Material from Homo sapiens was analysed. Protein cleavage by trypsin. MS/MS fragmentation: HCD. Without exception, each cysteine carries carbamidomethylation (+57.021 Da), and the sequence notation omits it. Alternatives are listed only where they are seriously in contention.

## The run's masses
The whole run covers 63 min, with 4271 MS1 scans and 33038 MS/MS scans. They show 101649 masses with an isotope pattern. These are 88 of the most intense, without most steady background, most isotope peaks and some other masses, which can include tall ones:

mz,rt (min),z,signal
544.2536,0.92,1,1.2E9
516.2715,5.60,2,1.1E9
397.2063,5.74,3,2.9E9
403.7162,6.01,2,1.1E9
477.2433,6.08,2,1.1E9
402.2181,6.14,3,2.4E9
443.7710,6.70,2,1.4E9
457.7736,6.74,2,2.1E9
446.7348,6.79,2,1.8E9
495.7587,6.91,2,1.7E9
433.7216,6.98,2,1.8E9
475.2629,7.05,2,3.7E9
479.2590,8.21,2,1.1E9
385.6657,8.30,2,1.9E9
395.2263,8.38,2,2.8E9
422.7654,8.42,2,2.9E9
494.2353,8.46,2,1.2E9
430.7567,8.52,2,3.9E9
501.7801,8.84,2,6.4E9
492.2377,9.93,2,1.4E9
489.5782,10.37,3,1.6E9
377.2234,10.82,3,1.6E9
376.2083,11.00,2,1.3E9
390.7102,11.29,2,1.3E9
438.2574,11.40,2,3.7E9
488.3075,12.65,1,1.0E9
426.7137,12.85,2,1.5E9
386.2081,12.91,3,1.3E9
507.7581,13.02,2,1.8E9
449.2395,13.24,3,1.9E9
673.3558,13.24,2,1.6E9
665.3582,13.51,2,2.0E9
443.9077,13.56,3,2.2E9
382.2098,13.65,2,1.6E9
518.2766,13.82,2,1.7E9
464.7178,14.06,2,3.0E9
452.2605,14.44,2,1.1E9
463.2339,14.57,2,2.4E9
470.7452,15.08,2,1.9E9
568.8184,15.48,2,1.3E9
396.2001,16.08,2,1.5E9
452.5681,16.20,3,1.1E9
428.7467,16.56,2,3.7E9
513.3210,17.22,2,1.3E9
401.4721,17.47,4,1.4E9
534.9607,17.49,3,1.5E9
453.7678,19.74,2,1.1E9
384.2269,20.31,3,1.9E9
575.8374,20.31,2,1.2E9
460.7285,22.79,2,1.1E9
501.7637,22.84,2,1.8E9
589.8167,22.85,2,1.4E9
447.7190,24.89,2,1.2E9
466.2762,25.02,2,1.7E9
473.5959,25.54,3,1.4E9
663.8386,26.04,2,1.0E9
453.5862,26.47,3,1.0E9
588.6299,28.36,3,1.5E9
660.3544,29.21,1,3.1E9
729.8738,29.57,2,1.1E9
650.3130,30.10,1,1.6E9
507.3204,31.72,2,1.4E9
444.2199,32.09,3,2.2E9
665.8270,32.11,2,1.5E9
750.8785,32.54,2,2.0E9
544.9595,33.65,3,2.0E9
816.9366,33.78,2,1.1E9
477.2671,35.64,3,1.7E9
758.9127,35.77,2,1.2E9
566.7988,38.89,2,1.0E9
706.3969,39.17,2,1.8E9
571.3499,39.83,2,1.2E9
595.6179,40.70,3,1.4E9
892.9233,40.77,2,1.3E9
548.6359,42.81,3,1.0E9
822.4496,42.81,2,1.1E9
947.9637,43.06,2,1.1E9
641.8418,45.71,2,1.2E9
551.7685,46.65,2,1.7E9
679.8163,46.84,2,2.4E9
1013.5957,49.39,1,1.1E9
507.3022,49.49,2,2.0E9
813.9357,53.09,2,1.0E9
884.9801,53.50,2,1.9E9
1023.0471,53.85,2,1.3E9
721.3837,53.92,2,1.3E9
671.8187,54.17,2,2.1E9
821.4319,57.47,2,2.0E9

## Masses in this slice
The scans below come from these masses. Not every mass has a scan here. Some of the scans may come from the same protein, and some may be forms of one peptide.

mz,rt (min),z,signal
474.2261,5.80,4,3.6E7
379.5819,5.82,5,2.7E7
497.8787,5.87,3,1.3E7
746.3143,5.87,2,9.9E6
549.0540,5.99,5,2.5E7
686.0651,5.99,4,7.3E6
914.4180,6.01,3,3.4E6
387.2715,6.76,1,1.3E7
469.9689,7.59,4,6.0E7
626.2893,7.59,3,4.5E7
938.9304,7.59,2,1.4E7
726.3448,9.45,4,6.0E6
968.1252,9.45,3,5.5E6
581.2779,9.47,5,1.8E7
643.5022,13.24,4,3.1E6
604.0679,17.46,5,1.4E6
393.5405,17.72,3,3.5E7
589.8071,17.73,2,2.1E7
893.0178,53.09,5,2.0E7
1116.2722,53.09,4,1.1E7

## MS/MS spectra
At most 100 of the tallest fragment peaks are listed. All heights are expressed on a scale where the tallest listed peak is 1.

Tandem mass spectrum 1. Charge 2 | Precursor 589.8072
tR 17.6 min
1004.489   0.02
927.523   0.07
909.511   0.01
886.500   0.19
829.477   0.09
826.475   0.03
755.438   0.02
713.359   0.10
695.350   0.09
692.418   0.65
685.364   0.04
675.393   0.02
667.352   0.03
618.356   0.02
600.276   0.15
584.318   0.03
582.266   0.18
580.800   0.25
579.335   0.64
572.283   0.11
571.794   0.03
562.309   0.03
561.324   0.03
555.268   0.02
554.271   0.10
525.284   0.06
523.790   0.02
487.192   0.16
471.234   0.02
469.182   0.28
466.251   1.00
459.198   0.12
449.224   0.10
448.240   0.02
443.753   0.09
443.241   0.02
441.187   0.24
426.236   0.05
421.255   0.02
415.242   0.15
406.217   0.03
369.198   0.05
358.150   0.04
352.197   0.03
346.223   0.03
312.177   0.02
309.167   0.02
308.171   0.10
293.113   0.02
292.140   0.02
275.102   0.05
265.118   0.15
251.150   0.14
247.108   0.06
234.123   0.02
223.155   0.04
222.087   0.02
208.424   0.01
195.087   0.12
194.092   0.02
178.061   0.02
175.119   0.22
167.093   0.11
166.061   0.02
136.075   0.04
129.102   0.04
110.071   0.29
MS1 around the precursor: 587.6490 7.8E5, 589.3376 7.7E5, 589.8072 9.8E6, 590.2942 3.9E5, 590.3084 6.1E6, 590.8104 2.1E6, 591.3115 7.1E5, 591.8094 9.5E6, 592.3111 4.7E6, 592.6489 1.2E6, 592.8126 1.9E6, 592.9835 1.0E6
Assigned peaks: y4 466.251, y6 692.418, y5 579.335, imm. H 110.071, b4-H2O 469.182, precursor-H2O++ 580.800, y1 175.119, y8 886.500, b5-H2O 582.266, b4 487.192, b5 600.276, a2 265.118, y7++ 415.242, internal HL 251.150, internal GH 195.087, a4 459.198, a5 572.283, internal GH-CO 167.093, internal GHL 308.171, y4-NH3 449.224, b6 713.359, y8++ 443.753, b6-H2O 695.350, y7 829.477, y9++ 525.284, y3 369.198, b2-H2O 275.102, internal YGH 358.150, imm. Y 136.075, internal HL-CO 223.155, a6 685.364, y5-NH3 562.309, internal GHLL 421.255, y2 312.177, internal YGHL 471.234, y4-H2O 448.240, y6-NH3 675.393, internal PGH 292.140, b2 293.113, b9 1004.489
Peptide candidates:
1. EYGHLLPGHR (confidence 99%)

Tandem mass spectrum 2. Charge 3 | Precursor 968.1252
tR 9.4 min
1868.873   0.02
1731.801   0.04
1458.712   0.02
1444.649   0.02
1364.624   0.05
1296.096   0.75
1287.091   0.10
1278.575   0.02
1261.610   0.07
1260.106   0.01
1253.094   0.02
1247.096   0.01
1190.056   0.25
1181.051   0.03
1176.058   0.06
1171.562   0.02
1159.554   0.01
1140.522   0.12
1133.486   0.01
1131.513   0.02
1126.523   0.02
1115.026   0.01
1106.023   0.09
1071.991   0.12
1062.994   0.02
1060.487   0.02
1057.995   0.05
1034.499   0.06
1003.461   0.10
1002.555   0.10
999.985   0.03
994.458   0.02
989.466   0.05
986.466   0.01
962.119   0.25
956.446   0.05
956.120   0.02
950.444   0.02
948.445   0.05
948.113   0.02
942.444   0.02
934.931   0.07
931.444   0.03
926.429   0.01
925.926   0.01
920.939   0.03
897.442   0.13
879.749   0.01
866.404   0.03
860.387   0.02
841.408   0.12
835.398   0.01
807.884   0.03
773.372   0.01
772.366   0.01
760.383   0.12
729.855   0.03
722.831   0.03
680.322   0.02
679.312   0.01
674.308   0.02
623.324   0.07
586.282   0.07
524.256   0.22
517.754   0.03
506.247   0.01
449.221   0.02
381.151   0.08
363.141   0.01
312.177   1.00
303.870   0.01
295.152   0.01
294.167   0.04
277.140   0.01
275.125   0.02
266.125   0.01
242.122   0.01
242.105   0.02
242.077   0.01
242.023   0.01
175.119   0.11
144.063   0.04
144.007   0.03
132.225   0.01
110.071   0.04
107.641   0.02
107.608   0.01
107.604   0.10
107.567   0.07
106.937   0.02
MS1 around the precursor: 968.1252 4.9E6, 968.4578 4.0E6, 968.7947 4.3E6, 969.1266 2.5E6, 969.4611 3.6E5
Assigned peaks: y2 312.177, b22++ 1296.096, b20++ 1190.056, precursor-H2O+++ 962.119, y4 524.256, y7 897.442, b19++ 1140.522, y6 760.383, b18++ 1071.991, y21+++ 841.408, y1 175.119, b22-H2O++ 1287.091, b17++ 1003.461, y19-H2O++ 1106.023, b3 381.151, y21++ 1261.610, b16++ 934.931, y9++ 586.282, y5 623.324, y8 1034.499, b23++ 1364.624, b15 1731.801, y2-H2O 294.167, imm. H 110.071, b7 931.444, b12++ 729.855, b20-H2O++ 1181.051, y12++ 722.831, y14++ 807.884, b15++ 866.404, y8++ 517.754, b16 1868.873, internal HH 275.125, b11++ 680.322, b8 1060.487, y12 1444.649, b19-H2O++ 1131.513, b12 1458.712, b17-H2O++ 994.458, y9 1171.562, y7++ 449.221, b5 674.308, b18-H2O++ 1062.994, y21-NH3++ 1253.094, b16-H2O++ isotope 926.429, b2 266.125, b3-H2O 363.141, y2-NH3 295.152, y19++ 1115.026, y11++ 679.312, y22+++ 879.749, y4-H2O 506.247, b16-H2O++ 925.926, y17++ 986.466, b9 1159.554, b13++ 773.372, y13++ 772.366
Peptide candidates:
1. HQDHRKEEVEAVSGEHHHHVPDHR (confidence 99%)

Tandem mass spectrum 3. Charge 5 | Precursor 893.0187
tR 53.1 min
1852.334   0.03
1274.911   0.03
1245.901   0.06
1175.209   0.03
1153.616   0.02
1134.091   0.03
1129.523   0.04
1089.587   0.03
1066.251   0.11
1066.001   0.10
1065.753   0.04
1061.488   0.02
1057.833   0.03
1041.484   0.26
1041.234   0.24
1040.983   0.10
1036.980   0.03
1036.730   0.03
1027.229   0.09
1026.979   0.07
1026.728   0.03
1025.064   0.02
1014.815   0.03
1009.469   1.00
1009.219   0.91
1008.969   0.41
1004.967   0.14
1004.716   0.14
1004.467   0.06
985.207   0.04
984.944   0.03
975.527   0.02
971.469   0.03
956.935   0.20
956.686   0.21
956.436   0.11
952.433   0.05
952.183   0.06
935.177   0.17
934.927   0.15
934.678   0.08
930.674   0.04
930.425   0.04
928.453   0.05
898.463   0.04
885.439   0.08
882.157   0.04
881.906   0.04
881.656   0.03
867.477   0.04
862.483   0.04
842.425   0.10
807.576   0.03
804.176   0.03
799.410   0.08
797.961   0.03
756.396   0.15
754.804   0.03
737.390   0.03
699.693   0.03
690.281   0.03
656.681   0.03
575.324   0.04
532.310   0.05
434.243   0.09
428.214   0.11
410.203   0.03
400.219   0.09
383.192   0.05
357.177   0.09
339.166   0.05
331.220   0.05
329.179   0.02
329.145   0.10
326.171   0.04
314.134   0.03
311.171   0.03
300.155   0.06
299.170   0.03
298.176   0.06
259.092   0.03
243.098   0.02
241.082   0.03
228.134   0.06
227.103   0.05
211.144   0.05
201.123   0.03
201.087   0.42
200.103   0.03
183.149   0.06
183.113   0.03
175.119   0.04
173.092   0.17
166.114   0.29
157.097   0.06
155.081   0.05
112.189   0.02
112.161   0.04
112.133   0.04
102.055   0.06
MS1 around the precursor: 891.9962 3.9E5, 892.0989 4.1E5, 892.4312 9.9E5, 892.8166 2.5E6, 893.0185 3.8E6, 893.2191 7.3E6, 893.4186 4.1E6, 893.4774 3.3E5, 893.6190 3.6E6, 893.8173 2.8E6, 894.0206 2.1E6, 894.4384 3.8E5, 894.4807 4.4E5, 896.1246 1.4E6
Assigned peaks: b2 201.087, y2++ 166.114, a2 173.092, y19+++ 756.396, b5 428.214, y21+++ 842.425, y7++ 434.243, a5 400.219, b4 357.177, y20+++ 799.410, y22+++ 885.439, y31+++ 1245.901, b3 300.155, imm. E 102.055, internal PLS 298.176, internal VGA 228.134, y23+++ 928.453, y2 331.220, y13+++ 532.310, b4-H2O 339.166, y14+++ 575.324, y1 175.119, y28+++ 1129.523, y14++ 862.483, y7 867.477, internal PLD 326.171, y17+++ 699.693, y24+++ 971.469, y13++ 797.961, y29+++ 1175.209, y32+++ 1274.911, b5-H2O 410.203, y16+++ 656.681, y18+++ 737.390, y19++ 1134.091, a4 329.179
Peptide candidates:
1. AEVGAPLSPDHSEEEEEEEEGLEEDEPRFTIIPNPLDRR with an M+1 precursor (confidence 99%)

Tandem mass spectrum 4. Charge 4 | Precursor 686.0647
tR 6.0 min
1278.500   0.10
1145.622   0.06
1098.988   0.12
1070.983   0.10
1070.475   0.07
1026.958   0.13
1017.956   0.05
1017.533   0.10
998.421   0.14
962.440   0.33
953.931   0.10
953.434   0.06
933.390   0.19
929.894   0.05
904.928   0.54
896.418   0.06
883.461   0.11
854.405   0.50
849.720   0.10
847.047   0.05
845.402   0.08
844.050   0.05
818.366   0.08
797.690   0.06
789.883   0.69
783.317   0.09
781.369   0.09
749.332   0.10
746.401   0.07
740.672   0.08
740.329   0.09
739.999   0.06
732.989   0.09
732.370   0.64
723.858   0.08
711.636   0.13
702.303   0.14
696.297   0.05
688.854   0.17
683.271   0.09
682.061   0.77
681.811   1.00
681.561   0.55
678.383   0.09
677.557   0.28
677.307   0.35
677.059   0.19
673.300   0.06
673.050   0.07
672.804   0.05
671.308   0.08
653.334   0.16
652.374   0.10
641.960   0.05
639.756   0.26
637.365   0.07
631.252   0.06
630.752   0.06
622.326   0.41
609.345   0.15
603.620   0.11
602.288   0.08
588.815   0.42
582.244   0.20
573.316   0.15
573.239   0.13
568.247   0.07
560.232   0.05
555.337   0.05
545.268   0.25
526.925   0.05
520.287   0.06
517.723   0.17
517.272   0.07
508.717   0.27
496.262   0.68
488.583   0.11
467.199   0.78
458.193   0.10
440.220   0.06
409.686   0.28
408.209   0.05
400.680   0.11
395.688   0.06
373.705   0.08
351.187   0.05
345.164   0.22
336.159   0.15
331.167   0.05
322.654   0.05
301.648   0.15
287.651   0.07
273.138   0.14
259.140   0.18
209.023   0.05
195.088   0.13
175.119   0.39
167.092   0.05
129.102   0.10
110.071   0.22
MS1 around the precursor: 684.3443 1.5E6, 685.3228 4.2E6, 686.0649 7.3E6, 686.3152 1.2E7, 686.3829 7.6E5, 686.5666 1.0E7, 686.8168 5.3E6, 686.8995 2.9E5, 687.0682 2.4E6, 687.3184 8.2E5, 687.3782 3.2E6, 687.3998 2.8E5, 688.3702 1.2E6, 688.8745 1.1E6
Assigned peaks: precursor-NH3++++ 681.811, b9++ 467.199, precursor-NH3++++ isotope 682.061, y13++ 789.883, y4 496.262, y12++ 732.370, precursor-H2O++++ 681.561, y15++ 904.928, y14++ 854.405, y9++ 588.815, y1 175.119, y16++ 962.440, b8++ 409.686, b10-H2O++ 508.717, b12++ 639.756, b5 545.268, imm. H 110.071, b7++ 345.164, b11++ 582.244, b9 933.390, y11++ 688.854, b10++ 517.723, y10++ 653.334, b7-H2O++ 336.159, y5 609.345, b6++ 301.648, b5++ 273.138, b18++ 998.421, b2 195.088, b19+++ 711.636, b11-H2O++ 573.239, y17++ 1026.958, y19++ 1098.988, b8-H2O++ 400.680, y12+++ 488.583, y15+++ 603.620, y7 883.461, b9-H2O++ 458.193, b20+++ 749.332, b12 1278.500, y16-NH3++ 953.931, y18++ isotope 1070.983, y22+++ 849.720, b15++ 783.317, b13++ 683.271, y13-NH3++ 781.369, y19+++ 732.989, y14-H2O++ 845.402, y12-NH3++ 723.858, b6 602.288, y6++ 373.705, b8 818.366, b7-H2O 671.308, y6 746.401, a5 517.272, y18++ 1070.475, y16-H2O++ 953.434, y15-NH3++ 896.418, b12-H2O++ isotope 631.252, b12-H2O++ 630.752, y8++ 520.287, y21+++ 797.690, b3 351.187, b4 408.209, y17-H2O++ 1017.956, y16+++ 641.960, a2 167.092, y13+++ 526.925, b17++ 929.894
Peptide candidates:
1. GHRGHGSEDTEDSAEHRHHLPSHR (confidence 99%)

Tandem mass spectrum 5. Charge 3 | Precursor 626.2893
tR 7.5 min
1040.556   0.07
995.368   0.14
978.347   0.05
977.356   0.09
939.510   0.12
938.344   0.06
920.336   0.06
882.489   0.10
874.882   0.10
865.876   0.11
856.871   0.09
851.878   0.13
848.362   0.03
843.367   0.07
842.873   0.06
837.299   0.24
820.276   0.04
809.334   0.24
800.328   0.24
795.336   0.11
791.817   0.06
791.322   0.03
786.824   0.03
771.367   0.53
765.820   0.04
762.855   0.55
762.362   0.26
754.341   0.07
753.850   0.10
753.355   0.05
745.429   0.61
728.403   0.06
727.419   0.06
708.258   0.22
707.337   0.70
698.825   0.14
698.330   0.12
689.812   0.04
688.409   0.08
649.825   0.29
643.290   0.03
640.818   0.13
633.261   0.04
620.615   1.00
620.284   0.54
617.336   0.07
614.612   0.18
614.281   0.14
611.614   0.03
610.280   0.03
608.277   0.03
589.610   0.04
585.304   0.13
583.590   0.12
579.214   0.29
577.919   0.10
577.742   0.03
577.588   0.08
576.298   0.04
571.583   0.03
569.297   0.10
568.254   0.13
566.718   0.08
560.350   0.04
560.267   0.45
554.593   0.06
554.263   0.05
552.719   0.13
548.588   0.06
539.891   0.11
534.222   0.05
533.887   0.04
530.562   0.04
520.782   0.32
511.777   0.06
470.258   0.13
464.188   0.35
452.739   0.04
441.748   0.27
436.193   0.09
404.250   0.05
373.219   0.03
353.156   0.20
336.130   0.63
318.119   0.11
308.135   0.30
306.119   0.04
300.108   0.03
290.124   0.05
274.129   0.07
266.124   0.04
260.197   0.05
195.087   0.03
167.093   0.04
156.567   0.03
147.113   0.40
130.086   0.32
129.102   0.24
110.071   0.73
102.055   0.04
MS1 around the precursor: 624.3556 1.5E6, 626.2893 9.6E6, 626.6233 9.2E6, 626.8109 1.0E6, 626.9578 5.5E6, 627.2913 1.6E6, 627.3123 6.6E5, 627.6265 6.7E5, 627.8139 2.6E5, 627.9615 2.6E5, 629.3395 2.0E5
Assigned peaks: precursor-NH3+++ 620.615, imm. H 110.071, y13++ 707.337, b3 336.130, y7 745.429, y14-NH3++ 762.855, precursor-H2O+++ 620.284, y14++ 771.367, y15+++ 560.267, y1 147.113, b4 464.188, y10++ 520.782, y1-NH3 130.086, a3 308.135, b5 579.214, y12++ 649.825, y8++ 441.748, y14-H2O++ 762.362, y1-H2O 129.102, b15++ 809.334, b15-H2O++ 800.328, b7 837.299, b6 708.258, internal SHQ 353.156, b9 995.368, y13-NH3++ 698.825, y9++ 470.258, y12-H2O++ 640.818, y11++ 585.304, y9 939.510, y13-H2O++ 698.330, b16++ 865.876, b3-H2O 318.119, y8 882.489, a4 436.193, b9-H2O 977.356, b16-H2O++ 856.871, b10++ 566.718, y6 688.409, y10 1040.556, y7-NH3 728.403, b8-H2O 920.336, b8 938.344, y7-H2O 727.419, y10-H2O++ 511.777, y2 260.197, y4 404.250, b9-NH3 978.347, b14++ 765.820, y11-H2O++ 576.298, internal HQ 266.124, y5 560.350, internal GH-CO 167.093, b7-NH3 820.276, imm. E 102.055, y7++ 373.219, internal GH 195.087
Peptide candidates:
1. [Gln->pyro-Glu]-QSHQDEETGHGQRGSIK (confidence 99%)

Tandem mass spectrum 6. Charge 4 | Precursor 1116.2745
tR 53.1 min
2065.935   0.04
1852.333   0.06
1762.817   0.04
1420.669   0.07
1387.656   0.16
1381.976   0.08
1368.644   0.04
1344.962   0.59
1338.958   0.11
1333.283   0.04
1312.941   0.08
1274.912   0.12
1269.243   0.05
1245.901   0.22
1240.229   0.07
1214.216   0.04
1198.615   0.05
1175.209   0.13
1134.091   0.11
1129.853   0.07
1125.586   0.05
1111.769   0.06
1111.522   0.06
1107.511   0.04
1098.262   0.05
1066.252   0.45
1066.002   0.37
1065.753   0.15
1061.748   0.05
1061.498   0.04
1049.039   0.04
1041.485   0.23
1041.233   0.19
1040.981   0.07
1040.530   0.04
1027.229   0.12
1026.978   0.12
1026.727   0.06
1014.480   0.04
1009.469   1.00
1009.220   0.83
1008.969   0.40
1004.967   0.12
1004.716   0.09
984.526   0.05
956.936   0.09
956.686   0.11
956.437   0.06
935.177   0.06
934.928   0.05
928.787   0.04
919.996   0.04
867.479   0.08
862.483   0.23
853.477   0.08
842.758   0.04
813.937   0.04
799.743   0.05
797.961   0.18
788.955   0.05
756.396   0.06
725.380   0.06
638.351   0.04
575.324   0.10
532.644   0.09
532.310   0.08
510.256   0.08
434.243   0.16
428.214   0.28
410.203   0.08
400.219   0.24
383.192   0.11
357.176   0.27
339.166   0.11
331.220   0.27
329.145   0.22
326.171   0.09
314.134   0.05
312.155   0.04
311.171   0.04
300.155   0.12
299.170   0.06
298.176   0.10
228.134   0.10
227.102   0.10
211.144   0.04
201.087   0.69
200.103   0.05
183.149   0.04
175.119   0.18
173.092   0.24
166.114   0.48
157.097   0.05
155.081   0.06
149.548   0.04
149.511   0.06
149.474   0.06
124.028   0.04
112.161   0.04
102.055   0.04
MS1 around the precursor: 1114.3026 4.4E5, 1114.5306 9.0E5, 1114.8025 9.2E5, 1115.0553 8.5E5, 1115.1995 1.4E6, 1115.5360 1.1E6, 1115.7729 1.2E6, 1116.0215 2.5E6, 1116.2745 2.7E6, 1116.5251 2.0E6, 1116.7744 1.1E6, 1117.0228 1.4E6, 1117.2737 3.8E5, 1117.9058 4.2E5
Assigned peaks: b2 201.087, y34+++ 1344.962, y2++ 166.114, y37++++ 2nd isotope 1066.252, y37++++ isotope 1066.002, b5 428.214, b4 357.176, y2 331.220, a5 400.219, a2 173.092, y14++ 862.483, y36++++ 2nd isotope 1041.485, y31+++ 1245.901, y36++++ isotope 1041.233, y1 175.119, y13++ 797.961, y7++ 434.243, y37++++ 1065.753, y29+++ 1175.209, b3 300.155, y32+++ 1274.912, b4-H2O 339.166, y19++ 1134.091, y14+++ 575.324, internal VGA 228.134, internal PLS 298.176, internal EP 227.102, internal PLD 326.171, y13+++ isotope 532.644, internal PLSPD 510.256, y7 867.479, y13+++ 532.310, y14-H2O++ 853.477, b5-H2O 410.203, y37+++ 1420.669, y36++++ 1040.981, precursor-NH3++++ isotope 1111.769, y19+++ 756.396, precursor-NH3++++ 1111.522, b8 725.380, internal VG 157.097, y20++ 1198.615, y19-NH3++ 1125.586, y13-H2O++ 788.955, y16++ 984.526, y15++ 919.996, y17++ 1049.039, b7 638.351, y25+++ 1014.480, imm. E 102.055, internal PL-CO 183.149, internal PL 211.144, y35+++ 1368.644, y17-NH3++ 1040.530
Peptide candidates:
1. AEVGAPLSPDHSEEEEEEEEGLEEDEPRFTIIPNPLDRR with an M+2 precursor (confidence 99%)

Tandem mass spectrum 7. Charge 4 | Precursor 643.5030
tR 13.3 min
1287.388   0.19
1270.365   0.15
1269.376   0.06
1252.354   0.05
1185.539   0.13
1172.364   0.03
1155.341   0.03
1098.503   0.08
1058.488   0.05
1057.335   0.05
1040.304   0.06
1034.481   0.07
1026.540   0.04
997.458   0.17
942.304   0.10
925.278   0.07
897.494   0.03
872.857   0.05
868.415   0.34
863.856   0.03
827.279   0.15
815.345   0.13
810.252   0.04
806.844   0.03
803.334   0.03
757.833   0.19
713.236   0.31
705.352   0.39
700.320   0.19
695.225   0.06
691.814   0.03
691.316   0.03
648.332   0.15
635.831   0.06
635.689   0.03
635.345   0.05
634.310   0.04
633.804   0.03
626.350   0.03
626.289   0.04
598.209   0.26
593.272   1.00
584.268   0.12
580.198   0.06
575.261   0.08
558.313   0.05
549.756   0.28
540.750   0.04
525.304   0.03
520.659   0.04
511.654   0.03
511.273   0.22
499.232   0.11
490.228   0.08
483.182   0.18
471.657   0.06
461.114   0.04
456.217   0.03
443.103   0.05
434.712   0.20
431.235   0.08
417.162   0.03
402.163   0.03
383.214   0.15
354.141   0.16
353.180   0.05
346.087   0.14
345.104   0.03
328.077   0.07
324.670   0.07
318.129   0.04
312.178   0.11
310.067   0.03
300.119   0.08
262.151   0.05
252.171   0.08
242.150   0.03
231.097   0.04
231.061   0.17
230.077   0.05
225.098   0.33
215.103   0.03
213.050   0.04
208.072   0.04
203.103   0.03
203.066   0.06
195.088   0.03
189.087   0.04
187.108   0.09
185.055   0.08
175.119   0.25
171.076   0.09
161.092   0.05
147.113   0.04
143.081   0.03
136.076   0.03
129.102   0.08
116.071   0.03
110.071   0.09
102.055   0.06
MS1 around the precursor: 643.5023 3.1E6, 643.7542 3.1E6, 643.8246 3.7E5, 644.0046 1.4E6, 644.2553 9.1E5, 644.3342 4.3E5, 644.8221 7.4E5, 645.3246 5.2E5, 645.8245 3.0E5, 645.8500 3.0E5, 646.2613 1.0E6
Assigned peaks: y10++ 593.272, y6 705.352, y7 868.415, b2 225.098, b6 713.236, y9++ 549.756, b5 598.209, y1 175.119, y4 511.273, y7++ 434.712, y12++ 700.320, b11 1287.388, y13++ 757.833, b4 483.182, internal DD 231.061, y8 997.458, b3 354.141, y5 648.332, b7 827.279, y3 383.214, b11-NH3 1270.365, internal DDD 346.087, y10 1185.539, y14++ 815.345, y10-H2O++ 584.268, y2 312.178, y8++ 499.232, b8 942.304, internal VS 187.108, imm. H 110.071, internal ST-H2O 171.076, y8-H2O++ 490.228, y9 1098.503, internal STE-H2O 300.119, b8-NH3 925.278, y5++ 324.670, internal DD-CO 203.066, b6-H2O 695.225, b9-NH3 1040.304, b5-H2O 580.198, b8++ 471.657, b11-H2O 1269.376, imm. E 102.055, y6++ 353.180, internal DN 230.077, internal ST-CO 161.092, b9 1057.335, y15++ 872.857, internal DDDD 461.114, b7-NH3 810.252, internal TE 231.097, internal ST 189.087, y9-H2O++ 540.750, y11-H2O++ isotope 634.310, b9-NH3++ 520.659, internal STE 318.129, imm. Y 136.076, b10-NH3 1155.341, y12-H2O++ isotope 691.814, internal DDVS 417.162, y12-H2O++ 691.316, b10 1172.364, y11-H2O++ 633.804, b11-NH3++ 635.689, internal DV 215.103, internal TE-CO 203.103, internal DDN 345.104, internal GH 195.088, y15-H2O++ 863.856
Peptide candidates:
1. SHEEDDNDDDDVSTEYGHQAHR (confidence 99%)

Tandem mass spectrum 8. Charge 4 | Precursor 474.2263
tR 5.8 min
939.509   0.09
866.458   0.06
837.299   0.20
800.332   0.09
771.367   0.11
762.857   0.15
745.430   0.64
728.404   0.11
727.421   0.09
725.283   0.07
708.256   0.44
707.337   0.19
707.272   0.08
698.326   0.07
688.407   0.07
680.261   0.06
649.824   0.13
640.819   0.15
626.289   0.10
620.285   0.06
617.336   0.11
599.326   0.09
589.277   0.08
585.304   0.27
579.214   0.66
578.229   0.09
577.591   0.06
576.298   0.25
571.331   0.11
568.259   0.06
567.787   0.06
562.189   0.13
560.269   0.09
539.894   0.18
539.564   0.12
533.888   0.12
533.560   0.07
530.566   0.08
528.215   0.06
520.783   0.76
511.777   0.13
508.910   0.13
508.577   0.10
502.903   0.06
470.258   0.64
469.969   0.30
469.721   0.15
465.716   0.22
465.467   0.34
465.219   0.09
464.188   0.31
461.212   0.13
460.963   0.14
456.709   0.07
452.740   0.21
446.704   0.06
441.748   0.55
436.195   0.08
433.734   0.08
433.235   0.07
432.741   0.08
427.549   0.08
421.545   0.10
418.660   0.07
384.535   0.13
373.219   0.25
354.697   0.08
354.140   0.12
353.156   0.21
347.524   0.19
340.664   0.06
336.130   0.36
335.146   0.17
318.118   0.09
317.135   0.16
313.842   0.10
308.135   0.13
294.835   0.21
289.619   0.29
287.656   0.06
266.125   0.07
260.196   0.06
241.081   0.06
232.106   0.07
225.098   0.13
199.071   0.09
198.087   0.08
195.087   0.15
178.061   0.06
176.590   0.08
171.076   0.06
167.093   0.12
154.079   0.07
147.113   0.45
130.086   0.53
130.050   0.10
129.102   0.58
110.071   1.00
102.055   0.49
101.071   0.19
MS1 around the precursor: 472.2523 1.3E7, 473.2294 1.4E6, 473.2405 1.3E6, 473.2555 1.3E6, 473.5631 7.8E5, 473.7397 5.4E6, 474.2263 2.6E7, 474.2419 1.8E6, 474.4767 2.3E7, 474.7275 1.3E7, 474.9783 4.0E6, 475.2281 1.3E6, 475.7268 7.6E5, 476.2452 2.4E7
Compared with scan 5, this peptide measures about 17.03 Da heavier. The peaks in common include that scan's y9, y9++, y10++, y11++, y12++, y13++, y14++ and y15+++. Moved by the same mass: that scan's b3 to 353.156, b6 to 725.283.
Assigned peaks: imm. H 110.071, y10++ 520.783, b5-NH3 579.214, y9++ 470.258, y7 745.430, y1-H2O 129.102, y8++ 441.748, y1-NH3 130.086, imm. E 102.055, y1 147.113, b6-NH3 708.256, b3-NH3 336.130, b4-NH3 464.188, precursor-NH3++++ 469.969, b5-H2O++ 289.619, y11++ 585.304, y11-H2O++ 576.298, y7++ 373.219, y8+++ 294.835, b3 353.156, b7-NH3 837.299, y10+++ 347.524, y13++ 707.337, a1 101.071, b3-H2O 335.146, internal GH 195.087, y12-H2O++ 640.819, y14-NH3++ 762.857, precursor-H2O++++ 469.721, y10-H2O++ 511.777, internal SH 225.098, y12++ 649.824, b6-H2O++ 354.140, internal GH-CO 167.093, y7-NH3 728.404, y14++ 771.367, y9+++ 313.842, y15+++ 560.269, b5-H2O 578.229, y9 939.509, y7-H2O 727.421, b2-NH3 199.071, b6-H2O 707.272, y8-H2O++ 432.741, b2-H2O 198.087, y16+++ 589.277, y13-H2O++ 698.326, b4-H2O++ 232.106, b7-H2O++ 418.660, y6 688.407, internal HQ 266.125, b6 725.283, y8-NH3++ 433.235, y2 260.196
Peptide candidates:
1. QSHQDEETGHGQRGSIK (confidence 99%)

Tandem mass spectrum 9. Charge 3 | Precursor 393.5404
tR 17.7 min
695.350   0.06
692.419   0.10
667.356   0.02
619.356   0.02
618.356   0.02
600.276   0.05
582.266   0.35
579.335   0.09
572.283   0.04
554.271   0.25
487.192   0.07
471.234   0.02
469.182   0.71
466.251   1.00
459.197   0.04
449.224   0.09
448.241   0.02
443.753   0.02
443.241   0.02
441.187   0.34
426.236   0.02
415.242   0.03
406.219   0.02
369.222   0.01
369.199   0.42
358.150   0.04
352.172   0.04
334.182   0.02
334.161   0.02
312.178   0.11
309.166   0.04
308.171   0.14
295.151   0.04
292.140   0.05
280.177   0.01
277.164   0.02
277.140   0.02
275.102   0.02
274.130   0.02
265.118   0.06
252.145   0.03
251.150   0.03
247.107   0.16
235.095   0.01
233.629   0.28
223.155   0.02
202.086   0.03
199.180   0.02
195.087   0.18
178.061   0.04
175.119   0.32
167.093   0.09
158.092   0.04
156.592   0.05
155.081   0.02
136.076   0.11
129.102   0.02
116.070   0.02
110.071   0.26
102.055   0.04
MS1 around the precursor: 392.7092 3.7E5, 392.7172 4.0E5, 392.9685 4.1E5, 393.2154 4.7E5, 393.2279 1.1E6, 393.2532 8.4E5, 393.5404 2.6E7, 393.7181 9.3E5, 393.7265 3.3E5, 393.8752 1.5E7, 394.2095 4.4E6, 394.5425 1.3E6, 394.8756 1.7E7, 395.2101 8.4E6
The same neutral mass as scan 1, in a different charge state and at about the same time. Shared peaks include scan 1's y1, y2, y3, y4, y5, y6, y7++ and y8++.
Assigned peaks: y4 466.251, b4-H2O 469.182, y3 369.199, b5-H2O 582.266, y1 175.119, y4++ 233.629, imm. H 110.071, internal GH 195.087, internal GHL 308.171, y2 312.178, imm. Y 136.076, y6 692.419, internal GH-CO 167.093, y4-NH3 449.224, y5 579.335, b4 487.192, b6-H2O 695.350, a2 265.118, internal PGH 292.140, y2++ 156.592, b5 600.276, internal YGH 358.150, y2-NH3 295.151, a1 102.055, a4 459.197, a5 572.283, y1-NH3 158.092, y3-NH3 352.172, internal HL 251.150, y7++ 415.242, b2-H2O 275.102, y4-H2O 448.241, y7+++ 277.164, internal PG 155.081, y8++ 443.753, internal HL-CO 223.155, internal YGHL 471.234, b4-H2O++ 235.095
Peptide candidates:
1. EYGHLLPGHR (confidence 99%)

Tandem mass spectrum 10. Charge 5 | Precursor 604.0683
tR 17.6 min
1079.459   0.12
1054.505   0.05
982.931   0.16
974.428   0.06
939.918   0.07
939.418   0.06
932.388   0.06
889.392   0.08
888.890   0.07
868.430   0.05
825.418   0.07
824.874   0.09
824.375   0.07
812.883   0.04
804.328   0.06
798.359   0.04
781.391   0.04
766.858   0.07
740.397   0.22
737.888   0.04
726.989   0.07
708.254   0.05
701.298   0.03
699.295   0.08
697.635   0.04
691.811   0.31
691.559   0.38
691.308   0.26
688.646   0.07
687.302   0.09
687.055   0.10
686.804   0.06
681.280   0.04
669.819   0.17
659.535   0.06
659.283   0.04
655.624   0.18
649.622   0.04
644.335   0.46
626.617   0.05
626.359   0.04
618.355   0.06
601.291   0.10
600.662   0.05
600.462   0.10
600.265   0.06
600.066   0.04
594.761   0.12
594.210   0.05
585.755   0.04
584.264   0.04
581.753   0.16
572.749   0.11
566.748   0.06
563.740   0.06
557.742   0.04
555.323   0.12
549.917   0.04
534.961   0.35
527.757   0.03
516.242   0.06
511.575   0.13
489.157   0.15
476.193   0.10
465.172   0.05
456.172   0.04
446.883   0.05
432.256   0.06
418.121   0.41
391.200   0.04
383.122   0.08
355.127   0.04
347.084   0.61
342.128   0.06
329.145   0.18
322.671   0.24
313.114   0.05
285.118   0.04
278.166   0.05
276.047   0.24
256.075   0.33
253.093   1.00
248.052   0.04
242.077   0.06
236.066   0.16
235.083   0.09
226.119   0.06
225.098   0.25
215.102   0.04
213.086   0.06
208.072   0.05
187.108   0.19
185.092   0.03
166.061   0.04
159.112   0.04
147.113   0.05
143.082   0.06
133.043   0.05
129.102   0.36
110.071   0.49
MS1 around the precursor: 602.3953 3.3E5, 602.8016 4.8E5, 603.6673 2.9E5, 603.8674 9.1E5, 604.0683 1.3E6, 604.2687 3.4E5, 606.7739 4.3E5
Assigned peaks: b2 253.093, imm. H 110.071, y5 644.335, y1-H2O 129.102, a2 225.098, y5++ 322.671, y16+++ 655.624, y10++ 669.819, y16++ 982.931, y12+++ 511.575, b8++ 476.193, precursor-NH3^5 isotope 600.462, y9++ 601.291, b2-H2O 235.083, y13++ isotope 824.874, y14++ isotope 889.392, internal PDENKD 699.295, y13++ 824.375, y15++ isotope 939.918, y17+++ 688.646, y12++ 766.858, y14++ 888.890, y18+++ 726.989, precursor-NH3^5 600.265, y3 432.256, y16-NH3++ 974.428, internal PDE 342.128, y15++ 939.418, b5 594.210, y8 1054.505, precursor-NH3^5 2nd isotope 600.662, y10+++ 446.883, y1 147.113, y7 868.430, y15+++ 626.617, b6 708.254, b4 465.172, y6++ 391.200, y13+++ 549.917, y6 781.391, precursor-H2O^5 600.066, internal PDENK 584.264, internal PDEN 456.172, y8++ 527.757
Peptide candidates:
1. DHPDENKDVSTEN[Deamidated]GHHFWSHPDREK with an M+2 precursor (confidence 90%)

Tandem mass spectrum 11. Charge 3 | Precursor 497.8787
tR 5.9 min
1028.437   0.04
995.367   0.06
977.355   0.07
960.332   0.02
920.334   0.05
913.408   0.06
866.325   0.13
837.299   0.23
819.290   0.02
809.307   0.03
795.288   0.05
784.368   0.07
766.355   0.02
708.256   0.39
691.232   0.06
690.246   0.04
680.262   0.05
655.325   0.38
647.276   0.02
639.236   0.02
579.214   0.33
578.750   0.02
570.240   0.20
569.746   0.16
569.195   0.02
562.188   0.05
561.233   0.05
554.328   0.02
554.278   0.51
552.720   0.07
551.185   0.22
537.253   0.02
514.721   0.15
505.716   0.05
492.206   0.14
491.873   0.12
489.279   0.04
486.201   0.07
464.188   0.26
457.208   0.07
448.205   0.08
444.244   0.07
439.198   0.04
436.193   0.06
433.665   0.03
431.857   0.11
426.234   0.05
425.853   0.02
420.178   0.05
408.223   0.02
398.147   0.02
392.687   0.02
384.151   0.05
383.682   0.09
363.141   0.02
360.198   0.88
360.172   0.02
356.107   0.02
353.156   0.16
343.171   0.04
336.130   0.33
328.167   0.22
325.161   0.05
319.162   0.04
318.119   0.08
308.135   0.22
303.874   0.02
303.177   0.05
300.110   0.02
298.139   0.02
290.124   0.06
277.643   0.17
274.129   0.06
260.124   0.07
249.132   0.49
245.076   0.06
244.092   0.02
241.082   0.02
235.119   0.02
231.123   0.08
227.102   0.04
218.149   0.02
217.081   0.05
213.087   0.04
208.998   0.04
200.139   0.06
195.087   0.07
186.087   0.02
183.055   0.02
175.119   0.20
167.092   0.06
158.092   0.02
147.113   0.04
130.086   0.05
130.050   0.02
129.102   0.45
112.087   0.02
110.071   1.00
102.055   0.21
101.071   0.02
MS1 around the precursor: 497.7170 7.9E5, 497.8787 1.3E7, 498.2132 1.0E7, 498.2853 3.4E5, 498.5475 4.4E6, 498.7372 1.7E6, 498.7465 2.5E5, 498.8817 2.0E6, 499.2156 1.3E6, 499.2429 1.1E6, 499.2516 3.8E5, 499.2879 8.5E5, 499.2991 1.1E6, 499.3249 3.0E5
Relative to scan 5, this peptide measures about 385.23 Da lighter. The peaks in common include scan 5's b3, b4, b5, b6, b7 and b9. Shifted by that mass, divided by the ion's charge: that scan's y5 to 175.119 (y1 here), y6 to 303.177 (y2 here), y7 to 360.198 (y3 here), y8++ to 249.132 (y4++ here), y9 to 554.278 (y5 here).
Assigned peaks: imm. H 110.071, y3 360.198, y5 554.278, y4++ 249.132, b6 708.256, y6 655.325, b5 579.214, b3 336.130, b4 464.188, b7 837.299, a3 308.135, y6++ 328.167, imm. E 102.055, y1 175.119, y10-NH3++ 570.240, y5++ 277.643, internal SHQ 353.156, y10-H2O++ 569.746, y9++ 514.721, precursor-NH3+++ 492.206, precursor-H2O+++ 491.873, y11+++ 431.857, y7-H2O++ 383.682, y8-H2O++ 448.205, b3-H2O 318.119, y8++ 457.208, y7 784.368, internal GH 195.087, b9-H2O 977.355, b9 995.367, a4 436.193, b6-NH3 691.232, internal DE 245.076, internal GH-CO 167.092, y8 913.408, internal DE-CO 217.081, a6 680.262, b8-H2O 920.334, b5-NH3 562.188, y9-H2O++ 505.716, y2 303.177, y9 1028.437, b6-H2O 690.246, y3-NH3 343.171, y6-H2O++ 319.162, a7 809.307, imm. R-NH3 112.087, internal QD 244.092, y10++ 578.750, b7-H2O 819.290, imm. Q 101.071, y11++ 647.276, y7-H2O 766.355, y1-NH3 158.092, internal GQ 186.087, y7++ 392.687, y5-NH3 537.253
Peptide candidates:
1. [Gln->pyro-Glu]-QSHQDEETGHGQR (confidence 99%)

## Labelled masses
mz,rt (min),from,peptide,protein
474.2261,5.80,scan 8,QSHQDEETGHGQRGSIK,HRC
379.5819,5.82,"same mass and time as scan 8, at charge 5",QSHQDEETGHGQRGSIK,HRC
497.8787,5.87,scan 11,[Gln->pyro-Glu]-QSHQDEETGHGQR,HRC
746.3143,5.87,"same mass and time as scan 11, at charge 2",[Gln->pyro-Glu]-QSHQDEETGHGQR,HRC
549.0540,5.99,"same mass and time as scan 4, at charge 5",GHRGHGSEDTEDSAEHRHHLPSHR,HRC
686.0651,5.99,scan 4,GHRGHGSEDTEDSAEHRHHLPSHR,HRC
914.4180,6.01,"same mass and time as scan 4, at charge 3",GHRGHGSEDTEDSAEHRHHLPSHR,HRC
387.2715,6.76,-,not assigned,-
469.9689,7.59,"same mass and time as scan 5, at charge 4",[Gln->pyro-Glu]-QSHQDEETGHGQRGSIK,HRC
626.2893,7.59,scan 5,[Gln->pyro-Glu]-QSHQDEETGHGQRGSIK,HRC
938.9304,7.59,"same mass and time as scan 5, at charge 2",[Gln->pyro-Glu]-QSHQDEETGHGQRGSIK,HRC
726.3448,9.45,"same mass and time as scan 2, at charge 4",HQDHRKEEVEAVSGEHHHHVPDHR,HRC
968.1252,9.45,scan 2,HQDHRKEEVEAVSGEHHHHVPDHR,HRC
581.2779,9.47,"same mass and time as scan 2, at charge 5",HQDHRKEEVEAVSGEHHHHVPDHR,HRC
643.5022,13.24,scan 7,SHEEDDNDDDDVSTEYGHQAHR,HRC
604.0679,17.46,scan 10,DHPDENKDVSTEN[Deamidated]GHHFWSHPDREK with an M+2 precursor,HRC
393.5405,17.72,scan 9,EYGHLLPGHR,HRC
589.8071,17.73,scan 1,EYGHLLPGHR,HRC
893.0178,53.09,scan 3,AEVGAPLSPDHSEEEEEEEEGLEEDEPRFTIIPNPLDRR with an M+1 precursor,HRC
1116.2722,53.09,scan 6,AEVGAPLSPDHSEEEEEEEEGLEEDEPRFTIIPNPLDRR with an M+2 precursor,HRC

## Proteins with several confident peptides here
- Scans 1, 2, 3, 4, 5, 6, 7, 8, 9, 10 and 11: 8 peptides of Sarcoplasmic reticulum histidine-rich calcium-binding protein (HRC, P23327). These scans cover residues 66-90, 98-107, 133-156, 299-344, 443-459 and 556-594 of its 699 residues.